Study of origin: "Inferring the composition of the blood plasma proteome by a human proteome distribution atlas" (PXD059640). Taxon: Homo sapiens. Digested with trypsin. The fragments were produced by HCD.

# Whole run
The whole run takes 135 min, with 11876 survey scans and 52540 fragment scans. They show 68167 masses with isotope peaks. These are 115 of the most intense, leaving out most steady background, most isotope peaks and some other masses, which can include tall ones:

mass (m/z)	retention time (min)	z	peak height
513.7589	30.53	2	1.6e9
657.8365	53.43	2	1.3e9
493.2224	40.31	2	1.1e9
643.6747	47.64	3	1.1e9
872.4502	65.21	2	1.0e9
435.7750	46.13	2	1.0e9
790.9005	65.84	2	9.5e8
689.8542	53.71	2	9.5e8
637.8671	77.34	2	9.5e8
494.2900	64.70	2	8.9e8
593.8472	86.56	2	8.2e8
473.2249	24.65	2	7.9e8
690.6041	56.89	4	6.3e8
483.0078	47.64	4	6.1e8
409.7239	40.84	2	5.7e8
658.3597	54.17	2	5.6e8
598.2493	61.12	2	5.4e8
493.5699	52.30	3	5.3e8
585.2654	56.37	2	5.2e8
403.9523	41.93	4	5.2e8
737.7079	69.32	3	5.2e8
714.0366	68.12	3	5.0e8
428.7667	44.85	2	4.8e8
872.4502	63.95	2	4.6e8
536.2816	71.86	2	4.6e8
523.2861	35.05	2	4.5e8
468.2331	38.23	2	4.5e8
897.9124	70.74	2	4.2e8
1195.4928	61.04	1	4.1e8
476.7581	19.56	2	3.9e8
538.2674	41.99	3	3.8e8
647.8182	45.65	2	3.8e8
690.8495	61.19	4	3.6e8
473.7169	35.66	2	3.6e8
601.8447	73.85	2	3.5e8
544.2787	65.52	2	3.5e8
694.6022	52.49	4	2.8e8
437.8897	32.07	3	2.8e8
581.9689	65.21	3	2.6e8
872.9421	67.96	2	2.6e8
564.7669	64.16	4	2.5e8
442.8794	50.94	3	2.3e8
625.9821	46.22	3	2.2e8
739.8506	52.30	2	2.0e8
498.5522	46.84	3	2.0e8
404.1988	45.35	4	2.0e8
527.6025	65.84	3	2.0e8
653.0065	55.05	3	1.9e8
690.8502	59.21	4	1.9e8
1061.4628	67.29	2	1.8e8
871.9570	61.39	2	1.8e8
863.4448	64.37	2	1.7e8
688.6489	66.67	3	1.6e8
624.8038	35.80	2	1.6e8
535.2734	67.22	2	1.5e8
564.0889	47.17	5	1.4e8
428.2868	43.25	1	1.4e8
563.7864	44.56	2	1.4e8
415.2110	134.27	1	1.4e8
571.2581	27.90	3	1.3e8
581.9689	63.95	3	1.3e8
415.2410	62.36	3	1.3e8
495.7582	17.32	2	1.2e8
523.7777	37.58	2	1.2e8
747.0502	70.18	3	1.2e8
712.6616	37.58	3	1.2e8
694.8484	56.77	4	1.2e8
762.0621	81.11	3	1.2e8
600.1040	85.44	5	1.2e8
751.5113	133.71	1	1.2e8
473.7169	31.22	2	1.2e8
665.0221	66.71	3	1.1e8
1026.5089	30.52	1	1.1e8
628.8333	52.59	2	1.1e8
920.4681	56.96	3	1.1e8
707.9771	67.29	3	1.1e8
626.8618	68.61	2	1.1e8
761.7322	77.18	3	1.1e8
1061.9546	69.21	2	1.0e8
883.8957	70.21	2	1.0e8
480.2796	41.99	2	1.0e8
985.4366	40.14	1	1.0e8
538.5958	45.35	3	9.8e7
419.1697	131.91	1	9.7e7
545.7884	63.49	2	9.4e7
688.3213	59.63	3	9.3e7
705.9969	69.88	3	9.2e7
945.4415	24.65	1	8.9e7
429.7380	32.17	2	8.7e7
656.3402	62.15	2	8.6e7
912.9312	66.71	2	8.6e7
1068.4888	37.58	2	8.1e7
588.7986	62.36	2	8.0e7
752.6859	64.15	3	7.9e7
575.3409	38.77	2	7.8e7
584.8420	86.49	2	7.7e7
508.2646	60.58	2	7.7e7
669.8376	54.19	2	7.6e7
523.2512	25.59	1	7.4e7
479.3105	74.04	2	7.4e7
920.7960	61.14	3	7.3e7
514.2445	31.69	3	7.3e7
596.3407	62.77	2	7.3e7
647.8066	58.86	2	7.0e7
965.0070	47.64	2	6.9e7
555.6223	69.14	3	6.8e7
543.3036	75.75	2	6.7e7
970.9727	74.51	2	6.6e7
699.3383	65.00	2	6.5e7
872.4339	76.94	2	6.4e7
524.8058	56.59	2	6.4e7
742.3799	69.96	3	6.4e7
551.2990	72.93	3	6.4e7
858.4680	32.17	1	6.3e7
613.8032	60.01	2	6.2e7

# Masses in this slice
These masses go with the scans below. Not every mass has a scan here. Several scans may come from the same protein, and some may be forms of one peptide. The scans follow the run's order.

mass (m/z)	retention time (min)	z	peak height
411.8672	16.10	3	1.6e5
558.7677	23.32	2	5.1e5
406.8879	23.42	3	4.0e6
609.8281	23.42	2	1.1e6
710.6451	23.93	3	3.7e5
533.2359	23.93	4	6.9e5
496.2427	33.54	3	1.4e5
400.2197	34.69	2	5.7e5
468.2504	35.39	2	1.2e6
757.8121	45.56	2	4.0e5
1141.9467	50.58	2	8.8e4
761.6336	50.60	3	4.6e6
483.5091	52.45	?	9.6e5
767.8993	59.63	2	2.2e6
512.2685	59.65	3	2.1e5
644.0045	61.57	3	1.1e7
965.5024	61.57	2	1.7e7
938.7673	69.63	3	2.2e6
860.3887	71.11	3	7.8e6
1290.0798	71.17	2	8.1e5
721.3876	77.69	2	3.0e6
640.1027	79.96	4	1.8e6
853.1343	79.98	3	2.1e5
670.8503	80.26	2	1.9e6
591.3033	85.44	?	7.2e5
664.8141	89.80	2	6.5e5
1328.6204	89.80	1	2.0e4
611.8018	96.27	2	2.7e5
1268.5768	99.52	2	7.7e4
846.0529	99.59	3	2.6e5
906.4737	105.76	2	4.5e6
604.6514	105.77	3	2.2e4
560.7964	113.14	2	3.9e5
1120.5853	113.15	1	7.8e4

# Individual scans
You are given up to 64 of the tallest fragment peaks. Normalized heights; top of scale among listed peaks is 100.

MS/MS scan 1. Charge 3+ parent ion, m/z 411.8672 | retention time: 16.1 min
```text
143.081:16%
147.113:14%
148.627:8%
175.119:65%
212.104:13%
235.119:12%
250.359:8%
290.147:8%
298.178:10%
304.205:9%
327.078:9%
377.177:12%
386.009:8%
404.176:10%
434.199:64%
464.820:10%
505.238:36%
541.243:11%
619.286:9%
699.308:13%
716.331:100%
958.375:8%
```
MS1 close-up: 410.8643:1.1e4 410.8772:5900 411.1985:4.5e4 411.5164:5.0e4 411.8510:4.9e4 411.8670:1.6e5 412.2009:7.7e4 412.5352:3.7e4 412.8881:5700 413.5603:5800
Likeliest peptide: M[Oxidation]ELKPNAGSDR
Assignment confidence: 0.99
Lower-ranked matches: none in contention
Marked peaks:
716.33  y7
175.12  y1
434.20  y4
505.24  y5
699.31  y7-NH3
212.10  PN internal
377.18  y3
619.29  y6
290.15  y2

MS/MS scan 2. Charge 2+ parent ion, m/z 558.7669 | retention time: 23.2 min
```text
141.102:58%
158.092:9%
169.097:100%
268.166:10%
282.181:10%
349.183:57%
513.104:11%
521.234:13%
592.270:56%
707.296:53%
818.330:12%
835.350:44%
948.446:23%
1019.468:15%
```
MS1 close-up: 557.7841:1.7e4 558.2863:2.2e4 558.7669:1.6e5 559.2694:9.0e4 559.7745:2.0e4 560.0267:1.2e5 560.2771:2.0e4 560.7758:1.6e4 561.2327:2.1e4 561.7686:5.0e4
Likeliest peptide: PALQDAGDSSR
Assignment confidence: 0.99
Lower-ranked matches: none in contention
Marked peaks:
169.10  b2
141.10  a2
349.18  y3
592.27  y6
707.30  y7
835.35  y8
948.45  y9
1019.47  y10
521.23  y5
818.33  y8-NH3
282.18  b3
158.09  y1-NH3

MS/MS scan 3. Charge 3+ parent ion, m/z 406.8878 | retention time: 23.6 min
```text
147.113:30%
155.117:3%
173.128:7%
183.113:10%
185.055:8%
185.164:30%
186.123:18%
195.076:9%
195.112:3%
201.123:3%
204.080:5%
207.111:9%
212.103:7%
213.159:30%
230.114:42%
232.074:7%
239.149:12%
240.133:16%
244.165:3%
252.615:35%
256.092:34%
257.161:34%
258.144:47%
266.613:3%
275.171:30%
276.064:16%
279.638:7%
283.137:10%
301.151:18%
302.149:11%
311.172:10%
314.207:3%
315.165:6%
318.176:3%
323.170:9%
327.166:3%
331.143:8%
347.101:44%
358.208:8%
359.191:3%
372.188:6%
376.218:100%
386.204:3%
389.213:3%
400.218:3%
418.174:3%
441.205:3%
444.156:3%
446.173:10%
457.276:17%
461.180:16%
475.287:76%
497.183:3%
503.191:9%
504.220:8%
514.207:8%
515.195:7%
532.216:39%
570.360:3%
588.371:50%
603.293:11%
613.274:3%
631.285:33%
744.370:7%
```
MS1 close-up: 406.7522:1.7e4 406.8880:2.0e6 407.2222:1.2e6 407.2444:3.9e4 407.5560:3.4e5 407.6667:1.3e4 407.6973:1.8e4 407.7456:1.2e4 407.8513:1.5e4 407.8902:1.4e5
Likeliest peptide: GKDC[Carbamidomethyl]AVIVTQK
Assignment confidence: 0.99
Lower-ranked matches: none in contention
Marked peaks:
376.22  y3
475.29  y4
588.37  y5
258.14  y2-NH3
347.10  DC[Carbamidomethyl]A internal
230.11  TQ internal
532.22  b5
257.16  y2-H2O
631.29  b6
147.11  y1
185.16  VI-CO internal
213.16  VI internal
275.17  y2
301.15  b3
186.12  b2
457.28  y4-H2O
461.18  b4
276.06  DC[Carbamidomethyl] internal
603.29  a6
183.11  VT-H2O internal
283.14  b3-H2O
514.21  b5-H2O
504.22  a5
358.21  y3-H2O
331.14  C[Carbamidomethyl]AV internal
744.37  b7
212.10  TQ-H2O internal
515.20  b5-NH3
173.13  VT-CO internal
232.07  C[Carbamidomethyl]A internal
204.08  C[Carbamidomethyl]A-CO internal
359.19  y3-NH3
201.12  VT internal
314.21  IVT internal
570.36  y5-H2O
613.27  b6-H2O
266.61  b5++
444.16  b4-NH3

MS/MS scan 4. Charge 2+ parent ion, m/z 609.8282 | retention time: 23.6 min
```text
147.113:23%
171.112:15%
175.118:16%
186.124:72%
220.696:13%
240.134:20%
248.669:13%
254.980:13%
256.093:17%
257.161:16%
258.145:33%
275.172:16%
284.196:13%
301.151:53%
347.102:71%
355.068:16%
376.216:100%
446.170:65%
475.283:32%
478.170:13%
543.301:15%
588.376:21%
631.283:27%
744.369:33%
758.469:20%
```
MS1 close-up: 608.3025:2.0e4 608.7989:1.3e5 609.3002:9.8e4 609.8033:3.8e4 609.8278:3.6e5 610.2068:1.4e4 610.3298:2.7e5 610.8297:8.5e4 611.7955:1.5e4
Same neutral mass as scan 3, at another charge and at about the same time. Recurring here: that scan's b3, b6, b7, y1, y2, y3, y4 and y5.
Likeliest peptide: GKDC[Carbamidomethyl]AVIVTQK
Assignment confidence: 0.99
Lower-ranked matches: none in contention
Marked peaks:
376.22  y3
186.12  b2
347.10  DC[Carbamidomethyl]A internal
446.17  DC[Carbamidomethyl]AV internal
301.15  b3
258.15  y2-NH3
744.37  b7
475.28  y4
631.28  b6
147.11  y1
588.38  y5
758.47  y7
257.16  y2-H2O
275.17  y2
171.11  AV internal
284.20  AVI internal

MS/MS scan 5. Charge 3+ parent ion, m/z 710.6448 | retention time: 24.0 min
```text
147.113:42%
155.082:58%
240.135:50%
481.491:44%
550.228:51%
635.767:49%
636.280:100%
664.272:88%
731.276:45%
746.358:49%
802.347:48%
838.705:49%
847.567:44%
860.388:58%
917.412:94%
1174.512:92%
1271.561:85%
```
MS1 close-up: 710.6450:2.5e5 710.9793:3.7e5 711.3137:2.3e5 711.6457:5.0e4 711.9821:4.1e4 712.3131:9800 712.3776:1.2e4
Likeliest peptide: KGEDEDKGPPC[Carbamidomethyl]GPVNC[Carbamidomethyl]NEK
Assignment confidence: 0.90
Lower-ranked matches: none in contention
Marked peaks:
636.28  y11++
917.41  y8
1174.51  y10
664.27  y5
1271.56  y11
860.39  y7
155.08  GP internal
550.23  y4
635.77  b12++
802.35  b7
147.11  y1

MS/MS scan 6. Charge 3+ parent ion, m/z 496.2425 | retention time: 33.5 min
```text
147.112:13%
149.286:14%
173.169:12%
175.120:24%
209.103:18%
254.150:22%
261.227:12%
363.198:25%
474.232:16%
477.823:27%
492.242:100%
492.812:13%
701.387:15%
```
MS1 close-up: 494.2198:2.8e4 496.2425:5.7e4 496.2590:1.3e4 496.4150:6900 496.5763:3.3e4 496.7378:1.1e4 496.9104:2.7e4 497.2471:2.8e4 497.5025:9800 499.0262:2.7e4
Likeliest peptide: AHQITDESLESTR
Assignment confidence: 0.85
Lower-ranked matches: none in contention
Marked peaks:
492.24  y4
363.20  y3
175.12  y1
209.10  b2
474.23  y4-H2O

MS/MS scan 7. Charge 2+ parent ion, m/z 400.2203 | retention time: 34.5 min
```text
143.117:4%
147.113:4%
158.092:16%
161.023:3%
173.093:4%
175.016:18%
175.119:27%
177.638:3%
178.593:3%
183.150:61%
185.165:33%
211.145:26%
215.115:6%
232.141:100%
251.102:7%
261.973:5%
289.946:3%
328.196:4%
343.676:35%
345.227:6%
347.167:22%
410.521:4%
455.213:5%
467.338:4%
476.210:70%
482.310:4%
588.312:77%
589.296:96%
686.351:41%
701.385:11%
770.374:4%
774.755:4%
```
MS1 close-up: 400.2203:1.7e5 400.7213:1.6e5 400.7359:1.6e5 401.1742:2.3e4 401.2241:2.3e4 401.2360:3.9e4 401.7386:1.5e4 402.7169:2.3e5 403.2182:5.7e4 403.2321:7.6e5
Likeliest peptide: LPLEN[Deamidated]GR
Assignment confidence: 0.99
Lower-ranked matches: none in contention
Marked peaks:
232.14  y2
589.30  y5
476.21  y4
183.15  a2
686.35  y6
343.68  y6++
175.12  y1
211.15  b2
347.17  y3
158.09  y1-NH3
215.12  y2-NH3
455.21  PLEN[Deamidated] internal

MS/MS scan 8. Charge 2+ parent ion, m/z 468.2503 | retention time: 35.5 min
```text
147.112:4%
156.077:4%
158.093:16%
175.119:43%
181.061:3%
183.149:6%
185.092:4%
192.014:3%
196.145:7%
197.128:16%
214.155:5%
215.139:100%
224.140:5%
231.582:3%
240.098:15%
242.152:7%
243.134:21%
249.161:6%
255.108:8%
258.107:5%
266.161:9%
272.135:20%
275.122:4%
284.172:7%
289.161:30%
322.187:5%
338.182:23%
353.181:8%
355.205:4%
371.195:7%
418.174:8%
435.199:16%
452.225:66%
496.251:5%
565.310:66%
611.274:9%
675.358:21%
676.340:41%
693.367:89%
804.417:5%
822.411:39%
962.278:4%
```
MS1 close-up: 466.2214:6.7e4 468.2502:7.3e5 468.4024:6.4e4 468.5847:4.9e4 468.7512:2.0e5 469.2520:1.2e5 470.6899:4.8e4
Likeliest peptide: LEQLYNR
Assignment confidence: 0.99
Lower-ranked matches: none in contention
Marked peaks:
215.14  a2
693.37  y5
565.31  y4
452.23  y3
175.12  y1
676.34  y5-NH3
822.41  y6
289.16  y2
243.13  b2
272.14  y2-NH3
158.09  y1-NH3
435.20  y3-NH3
240.10  EQ-H2O internal
353.18  b3-H2O
371.20  b3
242.15  QL internal
258.11  EQ internal
214.16  QL-CO internal

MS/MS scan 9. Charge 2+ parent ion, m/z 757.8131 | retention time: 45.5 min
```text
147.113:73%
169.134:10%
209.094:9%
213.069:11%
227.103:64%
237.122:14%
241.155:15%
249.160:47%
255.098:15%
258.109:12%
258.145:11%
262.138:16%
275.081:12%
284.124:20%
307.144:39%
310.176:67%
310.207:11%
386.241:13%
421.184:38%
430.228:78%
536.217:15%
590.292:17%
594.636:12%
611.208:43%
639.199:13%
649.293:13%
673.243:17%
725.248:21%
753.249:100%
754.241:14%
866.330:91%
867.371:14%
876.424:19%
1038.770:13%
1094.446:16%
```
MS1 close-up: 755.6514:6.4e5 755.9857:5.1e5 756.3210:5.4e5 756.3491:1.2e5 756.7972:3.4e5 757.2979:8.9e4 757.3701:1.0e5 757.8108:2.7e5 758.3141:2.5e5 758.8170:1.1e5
Likeliest peptide: C[Pyro-carbamidomethyl]PTC[Carbamidomethyl]HNIIDNC[Carbamidomethyl]K
Assignment confidence: 0.70
Lower-ranked matches: none in contention
Marked peaks:
753.25  b6
866.33  b7
147.11  y1
611.21  a5
307.14  y2
421.18  y3
725.25  a6
876.42  y7
1094.45  b9
536.22  y4
639.20  b5
649.29  y5
275.08  NC[Carbamidomethyl] internal
213.07  a2

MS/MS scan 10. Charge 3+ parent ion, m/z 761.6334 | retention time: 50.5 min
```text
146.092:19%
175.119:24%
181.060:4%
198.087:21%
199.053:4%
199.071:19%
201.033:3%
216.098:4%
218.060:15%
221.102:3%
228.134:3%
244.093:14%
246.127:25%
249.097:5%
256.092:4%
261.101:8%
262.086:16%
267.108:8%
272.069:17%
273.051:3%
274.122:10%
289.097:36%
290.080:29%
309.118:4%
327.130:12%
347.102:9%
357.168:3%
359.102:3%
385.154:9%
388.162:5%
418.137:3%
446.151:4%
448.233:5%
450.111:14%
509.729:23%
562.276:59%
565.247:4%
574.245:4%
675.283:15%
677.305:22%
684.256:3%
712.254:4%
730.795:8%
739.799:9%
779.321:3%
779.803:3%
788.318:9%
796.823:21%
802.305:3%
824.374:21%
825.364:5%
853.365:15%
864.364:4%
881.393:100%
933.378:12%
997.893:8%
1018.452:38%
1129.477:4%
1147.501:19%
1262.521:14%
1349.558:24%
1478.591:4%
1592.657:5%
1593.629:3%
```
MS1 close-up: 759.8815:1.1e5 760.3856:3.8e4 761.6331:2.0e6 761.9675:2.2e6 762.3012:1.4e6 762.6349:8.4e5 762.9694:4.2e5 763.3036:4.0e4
Likeliest peptide: AGC[Carbamidomethyl]EC[Carbamidomethyl]LNESDEHGFDNC[Carbamidomethyl]LR
Assignment confidence: 0.99
Lower-ranked matches: none in contention
Marked peaks:
881.39  y7
562.28  y4
1018.45  y8
289.10  b3
290.08  C[Carbamidomethyl]E internal
246.13  C[Carbamidomethyl]L-CO internal
1349.56  y11
175.12  y1
509.73  y8++
677.31  y5
824.37  y6
796.82  y13++
1147.50  y9
272.07  C[Carbamidomethyl]E-H2O internal
262.09  C[Carbamidomethyl]E-CO internal
853.37  y14++
675.28  y11++
218.06  GC[Carbamidomethyl] internal
450.11  C[Carbamidomethyl]EC[Carbamidomethyl] internal
244.09  NE internal
1262.52  y10
933.38  y15++
274.12  C[Carbamidomethyl]L internal
347.10  GC[Carbamidomethyl]E internal
788.32  y13-NH3++
739.80  y12++
997.89  y16++
261.10  a3
730.80  y12-H2O++
267.11  EH internal
388.16  C[Carbamidomethyl]LN internal
249.10  EH-H2O internal
448.23  y3
1592.66  y13
1478.59  y12
216.10  NE-CO internal
446.15  NESD internal
864.36  y7-NH3
574.25  y9++
565.25  y9-H2O++
1129.48  y9-H2O
228.13  LN internal
418.14  b4

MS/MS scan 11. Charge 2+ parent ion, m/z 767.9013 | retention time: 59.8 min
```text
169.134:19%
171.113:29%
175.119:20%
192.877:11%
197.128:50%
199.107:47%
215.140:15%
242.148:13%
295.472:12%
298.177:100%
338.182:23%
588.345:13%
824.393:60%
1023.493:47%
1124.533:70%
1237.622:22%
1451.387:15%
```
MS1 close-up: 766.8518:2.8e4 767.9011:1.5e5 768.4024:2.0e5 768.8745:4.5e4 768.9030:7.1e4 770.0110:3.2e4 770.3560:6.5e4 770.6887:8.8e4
Likeliest peptide: TPVLIHSFPAC[Carbamidomethyl]HR
Assignment confidence: 0.90
Lower-ranked matches: none in contention
Marked peaks:
298.18  b3
1124.53  y9
197.13  PV internal
199.11  b2
171.11  a2
338.18  IHS internal
1237.62  y10
175.12  y1
169.13  PV-CO internal

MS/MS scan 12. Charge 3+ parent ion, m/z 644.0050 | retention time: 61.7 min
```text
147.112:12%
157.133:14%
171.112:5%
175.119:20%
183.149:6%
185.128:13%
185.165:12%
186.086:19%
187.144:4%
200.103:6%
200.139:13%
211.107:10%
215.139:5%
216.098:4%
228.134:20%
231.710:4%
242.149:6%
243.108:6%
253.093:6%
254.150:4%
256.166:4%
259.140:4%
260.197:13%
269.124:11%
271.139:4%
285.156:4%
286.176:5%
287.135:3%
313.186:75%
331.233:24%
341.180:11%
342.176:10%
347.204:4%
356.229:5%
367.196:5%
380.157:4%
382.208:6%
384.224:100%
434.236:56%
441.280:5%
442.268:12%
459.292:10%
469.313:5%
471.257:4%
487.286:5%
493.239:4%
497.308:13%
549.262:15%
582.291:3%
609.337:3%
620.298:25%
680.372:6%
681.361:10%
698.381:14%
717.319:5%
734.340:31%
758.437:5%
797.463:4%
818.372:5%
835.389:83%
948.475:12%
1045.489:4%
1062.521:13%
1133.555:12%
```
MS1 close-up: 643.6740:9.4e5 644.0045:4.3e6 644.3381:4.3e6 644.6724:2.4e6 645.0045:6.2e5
Likeliest peptide: VQNATLAVANITNADSATR
Assignment confidence: 0.99
Lower-ranked matches: none in contention
Marked peaks:
835.39  y8
434.24  y4
734.34  y7
620.30  y6
175.12  y1
228.13  b2
186.09  NA internal
549.26  y5
698.38  b7
157.13  LA-CO internal
185.13  LA internal
1062.52  y10
200.14  a2
948.48  y9
1133.56  y11
269.12  NAT-H2O internal
342.18  b3
211.11  b2-NH3
681.36  b7-NH3
243.11  QN internal
680.37  b7-H2O
242.15  AVA internal
215.14  TL internal
286.18  ATL internal
171.11  AV internal
717.32  y7-NH3
187.14  TL-CO internal
1045.49  y10-NH3
259.14  y2-NH3
216.10  TN internal
285.16  VAN internal
347.20  y3
287.14  NAT internal
609.34  b6-H2O

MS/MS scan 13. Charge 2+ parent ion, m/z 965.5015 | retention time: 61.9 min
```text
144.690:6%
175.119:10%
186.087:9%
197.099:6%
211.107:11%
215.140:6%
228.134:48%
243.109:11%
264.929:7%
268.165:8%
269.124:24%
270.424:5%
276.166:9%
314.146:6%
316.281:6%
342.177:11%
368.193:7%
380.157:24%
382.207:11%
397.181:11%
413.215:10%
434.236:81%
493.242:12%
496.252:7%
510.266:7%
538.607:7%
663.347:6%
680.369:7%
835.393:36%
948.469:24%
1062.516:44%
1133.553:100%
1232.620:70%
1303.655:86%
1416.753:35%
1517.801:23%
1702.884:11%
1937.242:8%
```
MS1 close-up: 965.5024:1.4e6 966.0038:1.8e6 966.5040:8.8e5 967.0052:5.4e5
The same neutral mass as scan 12, in a different charge state and at about the same time. Recurring here: scan 12's b2, b3, y1, y4, y8, y9, y10 and y11.
Likeliest peptide: VQNATLAVANITNADSATR
Assignment confidence: 0.99
Lower-ranked matches: none in contention
Marked peaks:
1133.55  y11
1303.66  y13
434.24  y4
1232.62  y12
228.13  b2
1062.52  y10
835.39  y8
1416.75  y14
948.47  y9
1517.80  y15
1702.88  y17
342.18  b3
243.11  QN internal
211.11  b2-NH3
413.22  b4
175.12  y1
186.09  NA internal
276.17  y2
680.37  b7-H2O
496.25  b5-H2O
215.14  TL internal
314.15  QNA internal

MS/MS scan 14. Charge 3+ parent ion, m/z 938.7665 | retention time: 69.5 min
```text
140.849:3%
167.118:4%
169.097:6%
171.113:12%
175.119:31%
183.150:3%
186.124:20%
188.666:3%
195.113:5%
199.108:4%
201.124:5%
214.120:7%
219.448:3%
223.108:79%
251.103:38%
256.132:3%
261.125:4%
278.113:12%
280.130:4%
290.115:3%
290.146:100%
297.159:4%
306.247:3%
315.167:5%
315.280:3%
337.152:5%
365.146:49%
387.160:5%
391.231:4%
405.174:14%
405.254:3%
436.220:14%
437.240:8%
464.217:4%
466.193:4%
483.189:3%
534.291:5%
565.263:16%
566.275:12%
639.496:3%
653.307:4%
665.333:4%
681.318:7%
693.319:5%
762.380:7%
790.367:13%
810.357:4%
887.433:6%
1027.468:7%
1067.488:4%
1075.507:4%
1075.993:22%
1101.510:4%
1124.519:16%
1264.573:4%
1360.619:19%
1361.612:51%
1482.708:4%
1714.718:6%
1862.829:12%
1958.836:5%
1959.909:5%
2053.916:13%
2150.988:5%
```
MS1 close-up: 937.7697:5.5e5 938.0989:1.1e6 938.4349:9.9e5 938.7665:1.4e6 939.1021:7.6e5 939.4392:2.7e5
Likeliest peptide: ITTSMQKDTPQEM[Oxidation]EQTRSAVDEDR picked at isotope +2
Assignment confidence: 0.30
Lower-ranked matches: ITTSMQKDTPQEM[Oxidation]EQTRSAVEDDR picked at isotope +2 [0.05]
Two adjacent residues could be the other way round.
Marked peaks for the leading candidate:
290.15  y2
1361.61  b12 iso1
175.12  y1
1075.99  y18++
1360.62  b12
887.43  b8-H2O
2150.99  y18
1067.49  y18-NH3++
653.31  y11++
810.36  b14-NH3++

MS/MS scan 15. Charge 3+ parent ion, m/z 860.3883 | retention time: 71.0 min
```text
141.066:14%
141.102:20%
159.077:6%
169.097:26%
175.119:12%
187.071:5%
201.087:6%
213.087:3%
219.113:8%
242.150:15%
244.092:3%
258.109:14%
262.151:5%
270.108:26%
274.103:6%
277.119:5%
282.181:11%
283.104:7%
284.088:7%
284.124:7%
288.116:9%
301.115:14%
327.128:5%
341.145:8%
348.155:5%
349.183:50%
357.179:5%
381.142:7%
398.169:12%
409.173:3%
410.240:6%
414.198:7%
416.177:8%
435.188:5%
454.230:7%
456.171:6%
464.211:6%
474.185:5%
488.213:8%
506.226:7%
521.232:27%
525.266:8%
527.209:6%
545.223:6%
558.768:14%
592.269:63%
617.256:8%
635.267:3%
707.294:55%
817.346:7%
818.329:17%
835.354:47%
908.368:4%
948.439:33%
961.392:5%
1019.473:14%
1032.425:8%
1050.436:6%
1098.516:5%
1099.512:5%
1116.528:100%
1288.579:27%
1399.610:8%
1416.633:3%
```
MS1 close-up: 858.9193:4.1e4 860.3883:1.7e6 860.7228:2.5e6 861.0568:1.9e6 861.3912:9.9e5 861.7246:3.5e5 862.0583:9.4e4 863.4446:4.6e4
Compared with scan 2, the neutral mass is about 1462.62 Da heavier. The peaks in common include scan 2's y3, y5, y6, y7, y8, y9 and y10.
Likeliest peptide: GTEFAESADAALQGDPALQDAGDSSR
Assignment confidence: 0.99
Lower-ranked matches: none in contention
Marked peaks:
1116.53  y11
592.27  y6
707.29  y7
349.18  y3
835.35  y8
948.44  y9
521.23  y5
1288.58  y13
270.11  b3-H2O
169.10  PA internal
141.10  PA-CO internal
818.33  y8-NH3
242.15  LQ internal
301.12  QGD internal
258.11  ADA internal
1019.47  y10
141.07  b2-H2O
558.77  y11++
175.12  y1
398.17  QGDP internal
282.18  PAL internal
288.12  b3
488.21  b5-H2O
617.26  b6-H2O
525.27  PALQD internal
1032.43  b11-H2O
1399.61  y14-NH3
219.11  FA internal
341.15  GDPA internal
506.23  b5
414.20  LQGD internal
817.35  y8-H2O
284.12  DPA internal
410.24  PALQ internal
1050.44  b11
159.08  b2
201.09  AE internal
274.10  SAD internal
464.21  y4
277.12  EF internal
187.07  AD internal
357.18  LQD internal
1099.51  y11-H2O iso1
1098.52  y11-H2O
435.19  b4
262.15  y2
961.39  b10-H2O
348.16  EFA internal
908.37  b9
244.09  QD internal
1416.63  y14
635.27  b6
409.17  y8-H2O++
213.09  DP internal

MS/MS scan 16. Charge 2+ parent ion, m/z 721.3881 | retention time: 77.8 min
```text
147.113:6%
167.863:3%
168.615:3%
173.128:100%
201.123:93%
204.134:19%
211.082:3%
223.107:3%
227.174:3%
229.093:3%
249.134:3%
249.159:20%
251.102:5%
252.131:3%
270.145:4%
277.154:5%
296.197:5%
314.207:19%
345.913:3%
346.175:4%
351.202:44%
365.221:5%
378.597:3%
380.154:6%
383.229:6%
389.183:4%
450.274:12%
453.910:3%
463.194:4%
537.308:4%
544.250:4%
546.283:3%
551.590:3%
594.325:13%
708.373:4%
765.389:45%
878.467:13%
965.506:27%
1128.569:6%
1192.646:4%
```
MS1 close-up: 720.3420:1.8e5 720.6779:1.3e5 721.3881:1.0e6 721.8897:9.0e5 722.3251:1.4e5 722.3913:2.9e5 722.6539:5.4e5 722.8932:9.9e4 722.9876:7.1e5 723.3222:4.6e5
Likeliest peptide: SLLYSIGNGSVFGK
Assignment confidence: 0.99
Lower-ranked matches: none in contention
Marked peaks:
173.13  a2
201.12  b2
765.39  y8
351.20  y3
965.51  y10
249.16  LY-CO internal
204.13  y2
314.21  b3
594.33  y6
878.47  y9
450.27  y4
1128.57  y11
147.11  y1
277.15  LY internal
251.10  YS internal
296.20  b3-H2O
537.31  y5
346.18  y7-NH3++
708.37  y7
223.11  YS-CO internal
229.09  GNG internal
227.17  LL internal

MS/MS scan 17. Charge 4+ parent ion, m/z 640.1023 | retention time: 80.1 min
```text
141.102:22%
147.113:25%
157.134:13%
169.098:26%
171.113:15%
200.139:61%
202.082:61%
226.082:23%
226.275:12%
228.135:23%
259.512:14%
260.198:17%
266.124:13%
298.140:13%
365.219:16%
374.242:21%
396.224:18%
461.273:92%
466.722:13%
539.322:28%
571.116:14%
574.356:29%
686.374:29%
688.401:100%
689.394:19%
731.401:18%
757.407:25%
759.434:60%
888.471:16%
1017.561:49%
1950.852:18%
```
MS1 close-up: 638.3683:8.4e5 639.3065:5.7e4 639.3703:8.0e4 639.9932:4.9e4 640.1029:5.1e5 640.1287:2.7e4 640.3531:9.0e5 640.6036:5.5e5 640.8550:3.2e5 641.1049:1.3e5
Likeliest peptide: KISELDAFLKEPALNEANLSNLK
Assignment confidence: 0.99
Lower-ranked matches: none in contention
Marked peaks:
688.40  y6
461.27  y4
202.08  SN internal
200.14  LN-CO internal
759.43  y7
1017.56  b9
686.37  b6
574.36  y5
169.10  PA internal
757.41  b7
147.11  y1
228.14  LN internal
141.10  PA-CO internal
374.24  y3
396.22  PALN internal
260.20  y2
888.47  y8
298.14  EPA internal

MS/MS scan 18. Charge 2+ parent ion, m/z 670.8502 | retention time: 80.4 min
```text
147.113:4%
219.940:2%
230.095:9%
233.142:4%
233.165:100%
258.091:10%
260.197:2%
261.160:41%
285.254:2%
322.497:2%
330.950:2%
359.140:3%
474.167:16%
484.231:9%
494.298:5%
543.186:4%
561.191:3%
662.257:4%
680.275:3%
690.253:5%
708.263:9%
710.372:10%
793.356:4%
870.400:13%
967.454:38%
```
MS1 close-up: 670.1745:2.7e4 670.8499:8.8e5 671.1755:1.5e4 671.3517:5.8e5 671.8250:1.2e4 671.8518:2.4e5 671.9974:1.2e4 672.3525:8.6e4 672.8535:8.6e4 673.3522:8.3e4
Likeliest peptide: FILPC[Carbamidomethyl]TDSFIK
Assignment confidence: 0.99
Lower-ranked matches: none in contention
Marked peaks:
233.17  a2
261.16  b2
967.45  y8
474.17  PC[Carbamidomethyl]TD internal
870.40  y7
258.09  PC[Carbamidomethyl] internal
710.37  y6
230.10  PC[Carbamidomethyl]-CO internal
484.23  y8++
708.26  PC[Carbamidomethyl]TDSF internal
494.30  y4
147.11  y1
359.14  PC[Carbamidomethyl]T internal
260.20  y2

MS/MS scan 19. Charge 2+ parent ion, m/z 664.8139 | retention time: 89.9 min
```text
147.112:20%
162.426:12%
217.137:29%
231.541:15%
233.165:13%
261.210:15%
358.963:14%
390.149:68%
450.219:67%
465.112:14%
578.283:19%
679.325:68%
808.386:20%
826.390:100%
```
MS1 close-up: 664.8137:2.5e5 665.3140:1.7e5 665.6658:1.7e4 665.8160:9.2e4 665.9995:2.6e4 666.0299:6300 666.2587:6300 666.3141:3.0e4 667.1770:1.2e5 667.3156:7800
Likeliest peptide: [Gln->pyro-Glu]-QFMIFTQSSEK
Assignment confidence: 0.99
Lower-ranked matches: none in contention
Marked peaks:
826.39  y7
390.15  b3
679.33  y6
450.22  y4
147.11  y1
808.39  y7-H2O
578.28  y5

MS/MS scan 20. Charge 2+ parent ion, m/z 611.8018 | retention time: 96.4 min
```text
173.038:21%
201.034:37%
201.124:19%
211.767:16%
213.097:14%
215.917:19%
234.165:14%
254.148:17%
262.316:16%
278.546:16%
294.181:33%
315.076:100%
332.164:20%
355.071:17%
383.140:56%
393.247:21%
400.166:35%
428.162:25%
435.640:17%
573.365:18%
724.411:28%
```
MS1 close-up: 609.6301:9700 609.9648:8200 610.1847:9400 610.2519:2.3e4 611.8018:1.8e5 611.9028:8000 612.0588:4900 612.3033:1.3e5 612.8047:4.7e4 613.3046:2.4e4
Likeliest peptide: C[Pyro-carbamidomethyl]GNIASIMVFK
Assignment confidence: 0.70
Lower-ranked matches: none in contention
Marked peaks:
315.08  b3
201.03  b2
400.17  a4
294.18  y2
724.41  y6
428.16  b4
173.04  a2
393.25  y3
332.16  SIM internal
201.12  SI internal

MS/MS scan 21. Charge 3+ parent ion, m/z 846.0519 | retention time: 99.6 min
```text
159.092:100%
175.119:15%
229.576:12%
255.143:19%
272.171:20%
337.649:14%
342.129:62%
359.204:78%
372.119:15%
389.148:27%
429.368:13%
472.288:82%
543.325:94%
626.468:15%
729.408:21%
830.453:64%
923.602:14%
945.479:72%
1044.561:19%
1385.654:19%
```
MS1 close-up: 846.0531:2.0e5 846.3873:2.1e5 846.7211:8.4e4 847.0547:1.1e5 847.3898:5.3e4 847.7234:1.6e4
Likeliest peptide: GAFC[Carbamidomethyl]DLVWSDPEDVDTWAISPR
Assignment confidence: 0.90
Lower-ranked matches: none in contention
Marked peaks:
159.09  immonium W
543.33  y5
472.29  y4
359.20  y3
945.48  y8
830.45  y7
342.13  DPE internal
389.15  C[Carbamidomethyl]DL internal
729.41  y6
272.17  y2
255.14  y2-NH3
175.12  y1

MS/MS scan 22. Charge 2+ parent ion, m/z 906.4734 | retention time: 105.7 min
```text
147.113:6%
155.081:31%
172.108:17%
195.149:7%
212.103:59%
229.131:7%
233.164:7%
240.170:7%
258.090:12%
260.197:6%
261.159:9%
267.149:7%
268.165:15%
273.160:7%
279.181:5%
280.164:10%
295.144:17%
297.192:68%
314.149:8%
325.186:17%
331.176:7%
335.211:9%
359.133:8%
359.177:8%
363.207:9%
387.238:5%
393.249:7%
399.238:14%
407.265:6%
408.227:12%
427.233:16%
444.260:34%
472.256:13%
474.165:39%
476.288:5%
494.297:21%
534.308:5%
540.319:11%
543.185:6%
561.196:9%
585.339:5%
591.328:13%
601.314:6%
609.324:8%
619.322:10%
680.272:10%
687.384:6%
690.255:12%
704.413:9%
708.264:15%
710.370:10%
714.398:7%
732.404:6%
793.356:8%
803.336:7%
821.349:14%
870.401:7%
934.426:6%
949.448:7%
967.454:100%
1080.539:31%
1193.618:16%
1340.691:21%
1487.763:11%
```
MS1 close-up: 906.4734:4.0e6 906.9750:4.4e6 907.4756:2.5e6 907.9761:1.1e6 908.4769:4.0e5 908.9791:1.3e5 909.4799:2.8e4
Relative to scan 18, this peptide measures about 471.25 Da heavier. The peaks in common include that scan's y1, y2, y4, y6, y7 and y8. Shifted by that mass: scan 18's b2 to 732.40 (b7 here).
Likeliest peptide: GPGLFFILPC[Carbamidomethyl]TDSFIK
Assignment confidence: 0.99
Lower-ranked matches: none in contention
Marked peaks:
967.45  y8
297.19  a4
212.10  b3
474.17  PC[Carbamidomethyl]TD internal
444.26  a5
1080.54  y9
155.08  b2
494.30  y4
1340.69  y11
295.14  FF internal
325.19  b4
1193.62  y10
708.26  PC[Carbamidomethyl]TDSF internal
268.17  PGL internal
591.33  a6
472.26  b5
258.09  PC[Carbamidomethyl] internal
408.23  LFF internal
1487.76  y12
710.37  y6
619.32  b6
704.41  a7
261.16  LF internal
561.20  PC[Carbamidomethyl]TDS internal
609.32  y5
870.40  y7
267.15  FF-CO internal
233.16  LF-CO internal
949.45  y8-H2O
714.40  b7-H2O
147.11  y1
260.20  y2
601.31  b6-H2O
732.40  b7
407.27  y3
476.29  y4-H2O

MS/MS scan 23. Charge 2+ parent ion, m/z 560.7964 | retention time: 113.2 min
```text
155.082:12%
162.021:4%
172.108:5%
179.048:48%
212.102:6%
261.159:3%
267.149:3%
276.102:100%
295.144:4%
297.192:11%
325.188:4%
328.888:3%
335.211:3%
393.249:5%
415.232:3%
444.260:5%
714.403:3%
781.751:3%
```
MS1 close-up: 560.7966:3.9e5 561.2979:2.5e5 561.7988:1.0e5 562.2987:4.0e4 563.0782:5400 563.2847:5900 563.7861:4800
Against scan 22, this peptide measures about 691.35 Da lighter. Recurring here: that scan's b2, b3 and b4. Shifted by that mass: that scan's y7 to 179.05 (y1 here), y8 to 276.10 (y2 here).
Likeliest peptide: GPGLFFILPC[Carbamidomethyl]
Assignment confidence: 0.99
Lower-ranked matches: none in contention
Marked peaks:
276.10  y2
179.05  y1
155.08  b2
297.19  a4
212.10  b3
295.14  FF internal
325.19  b4
267.15  FF-CO internal
415.23  PGLF internal
714.40  b7-H2O
261.16  LF internal

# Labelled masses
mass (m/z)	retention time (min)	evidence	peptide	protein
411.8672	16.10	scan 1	M[Oxidation]ELKPNAGSDR	RANBP1
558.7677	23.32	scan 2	PALQDAGDSSR	GYPC
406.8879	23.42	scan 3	GKDC[Carbamidomethyl]AVIVTQK	PSMA6
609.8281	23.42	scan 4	GKDC[Carbamidomethyl]AVIVTQK	PSMA6
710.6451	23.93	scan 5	KGEDEDKGPPC[Carbamidomethyl]GPVNC[Carbamidomethyl]NEK	PSME1
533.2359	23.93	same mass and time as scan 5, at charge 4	KGEDEDKGPPC[Carbamidomethyl]GPVNC[Carbamidomethyl]NEK	PSME1
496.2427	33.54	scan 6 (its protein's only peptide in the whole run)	AHQITDESLESTR	SNAP23 (rests on one peptide)
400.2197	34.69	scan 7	LPLEN[Deamidated]GR	PGP
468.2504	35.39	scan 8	LEQLYNR	DCUN1D1
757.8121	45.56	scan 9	C[Pyro-carbamidomethyl]PTC[Carbamidomethyl]HNIIDNC[Carbamidomethyl]K (uncertain)	NT5C3A, if the peptide is right
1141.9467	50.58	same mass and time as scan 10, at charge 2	AGC[Carbamidomethyl]EC[Carbamidomethyl]LNESDEHGFDNC[Carbamidomethyl]LR	TXNL1
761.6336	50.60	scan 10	AGC[Carbamidomethyl]EC[Carbamidomethyl]LNESDEHGFDNC[Carbamidomethyl]LR	TXNL1
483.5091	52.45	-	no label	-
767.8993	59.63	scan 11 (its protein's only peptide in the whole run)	TPVLIHSFPAC[Carbamidomethyl]HR	TEP1 (rests on one peptide)
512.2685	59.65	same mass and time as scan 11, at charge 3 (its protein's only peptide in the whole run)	TPVLIHSFPAC[Carbamidomethyl]HR	TEP1 (rests on one peptide)
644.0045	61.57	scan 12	VQNATLAVANITNADSATR	STOM
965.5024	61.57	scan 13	VQNATLAVANITNADSATR	STOM
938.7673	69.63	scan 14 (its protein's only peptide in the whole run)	ITTSMQKDTPQEM[Oxidation]EQTRSAVDEDR picked at isotope +2 (only a guess)	CUL2, if the peptide is right (rests on one peptide)
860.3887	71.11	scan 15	GTEFAESADAALQGDPALQDAGDSSR	GYPC
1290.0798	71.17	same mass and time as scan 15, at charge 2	GTEFAESADAALQGDPALQDAGDSSR	GYPC
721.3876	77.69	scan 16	SLLYSIGNGSVFGK	MDH1
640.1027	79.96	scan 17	KISELDAFLKEPALNEANLSNLK	PSME1
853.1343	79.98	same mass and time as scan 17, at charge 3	KISELDAFLKEPALNEANLSNLK	PSME1
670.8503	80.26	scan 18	FILPC[Carbamidomethyl]TDSFIK	STOM
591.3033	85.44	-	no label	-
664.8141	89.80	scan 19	[Gln->pyro-Glu]-QFMIFTQSSEK	DCUN1D1
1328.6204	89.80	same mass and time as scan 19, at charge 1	[Gln->pyro-Glu]-QFMIFTQSSEK	DCUN1D1
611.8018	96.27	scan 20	C[Pyro-carbamidomethyl]GNIASIMVFK (uncertain)	PPP6C, if the peptide is right
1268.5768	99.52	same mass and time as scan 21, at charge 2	GAFC[Carbamidomethyl]DLVWSDPEDVDTWAISPR	PPP6C
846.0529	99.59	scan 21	GAFC[Carbamidomethyl]DLVWSDPEDVDTWAISPR	PPP6C
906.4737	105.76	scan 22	GPGLFFILPC[Carbamidomethyl]TDSFIK	STOM
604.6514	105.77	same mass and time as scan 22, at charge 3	GPGLFFILPC[Carbamidomethyl]TDSFIK	STOM
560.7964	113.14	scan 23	GPGLFFILPC[Carbamidomethyl]	STOM
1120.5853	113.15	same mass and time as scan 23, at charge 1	GPGLFFILPC[Carbamidomethyl]	STOM

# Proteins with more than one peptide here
- Scans 2 and 15: 2 peptides of Glycophorin-C (GYPC, P04921). These scans cover residues 98-123 of its 128 residues.
- Scans 5 and 17: 2 peptides of Proteasome activator complex subunit 1 (PSME1, Q06323). These scans cover residues 36-58 and 91-109 of its 249 residues.
- Scans 8 and 19: 2 peptides of DCN1-like protein 1 (DCUN1D1, Q96GG9). These scans cover residues 14-24 and 65-71 of its 259 residues.
- Scans 12, 13, 18, 22 and 23: 4 peptides of Stomatin (STOM, P27105). These scans cover residues 78-93 and 126-144 of its 288 residues.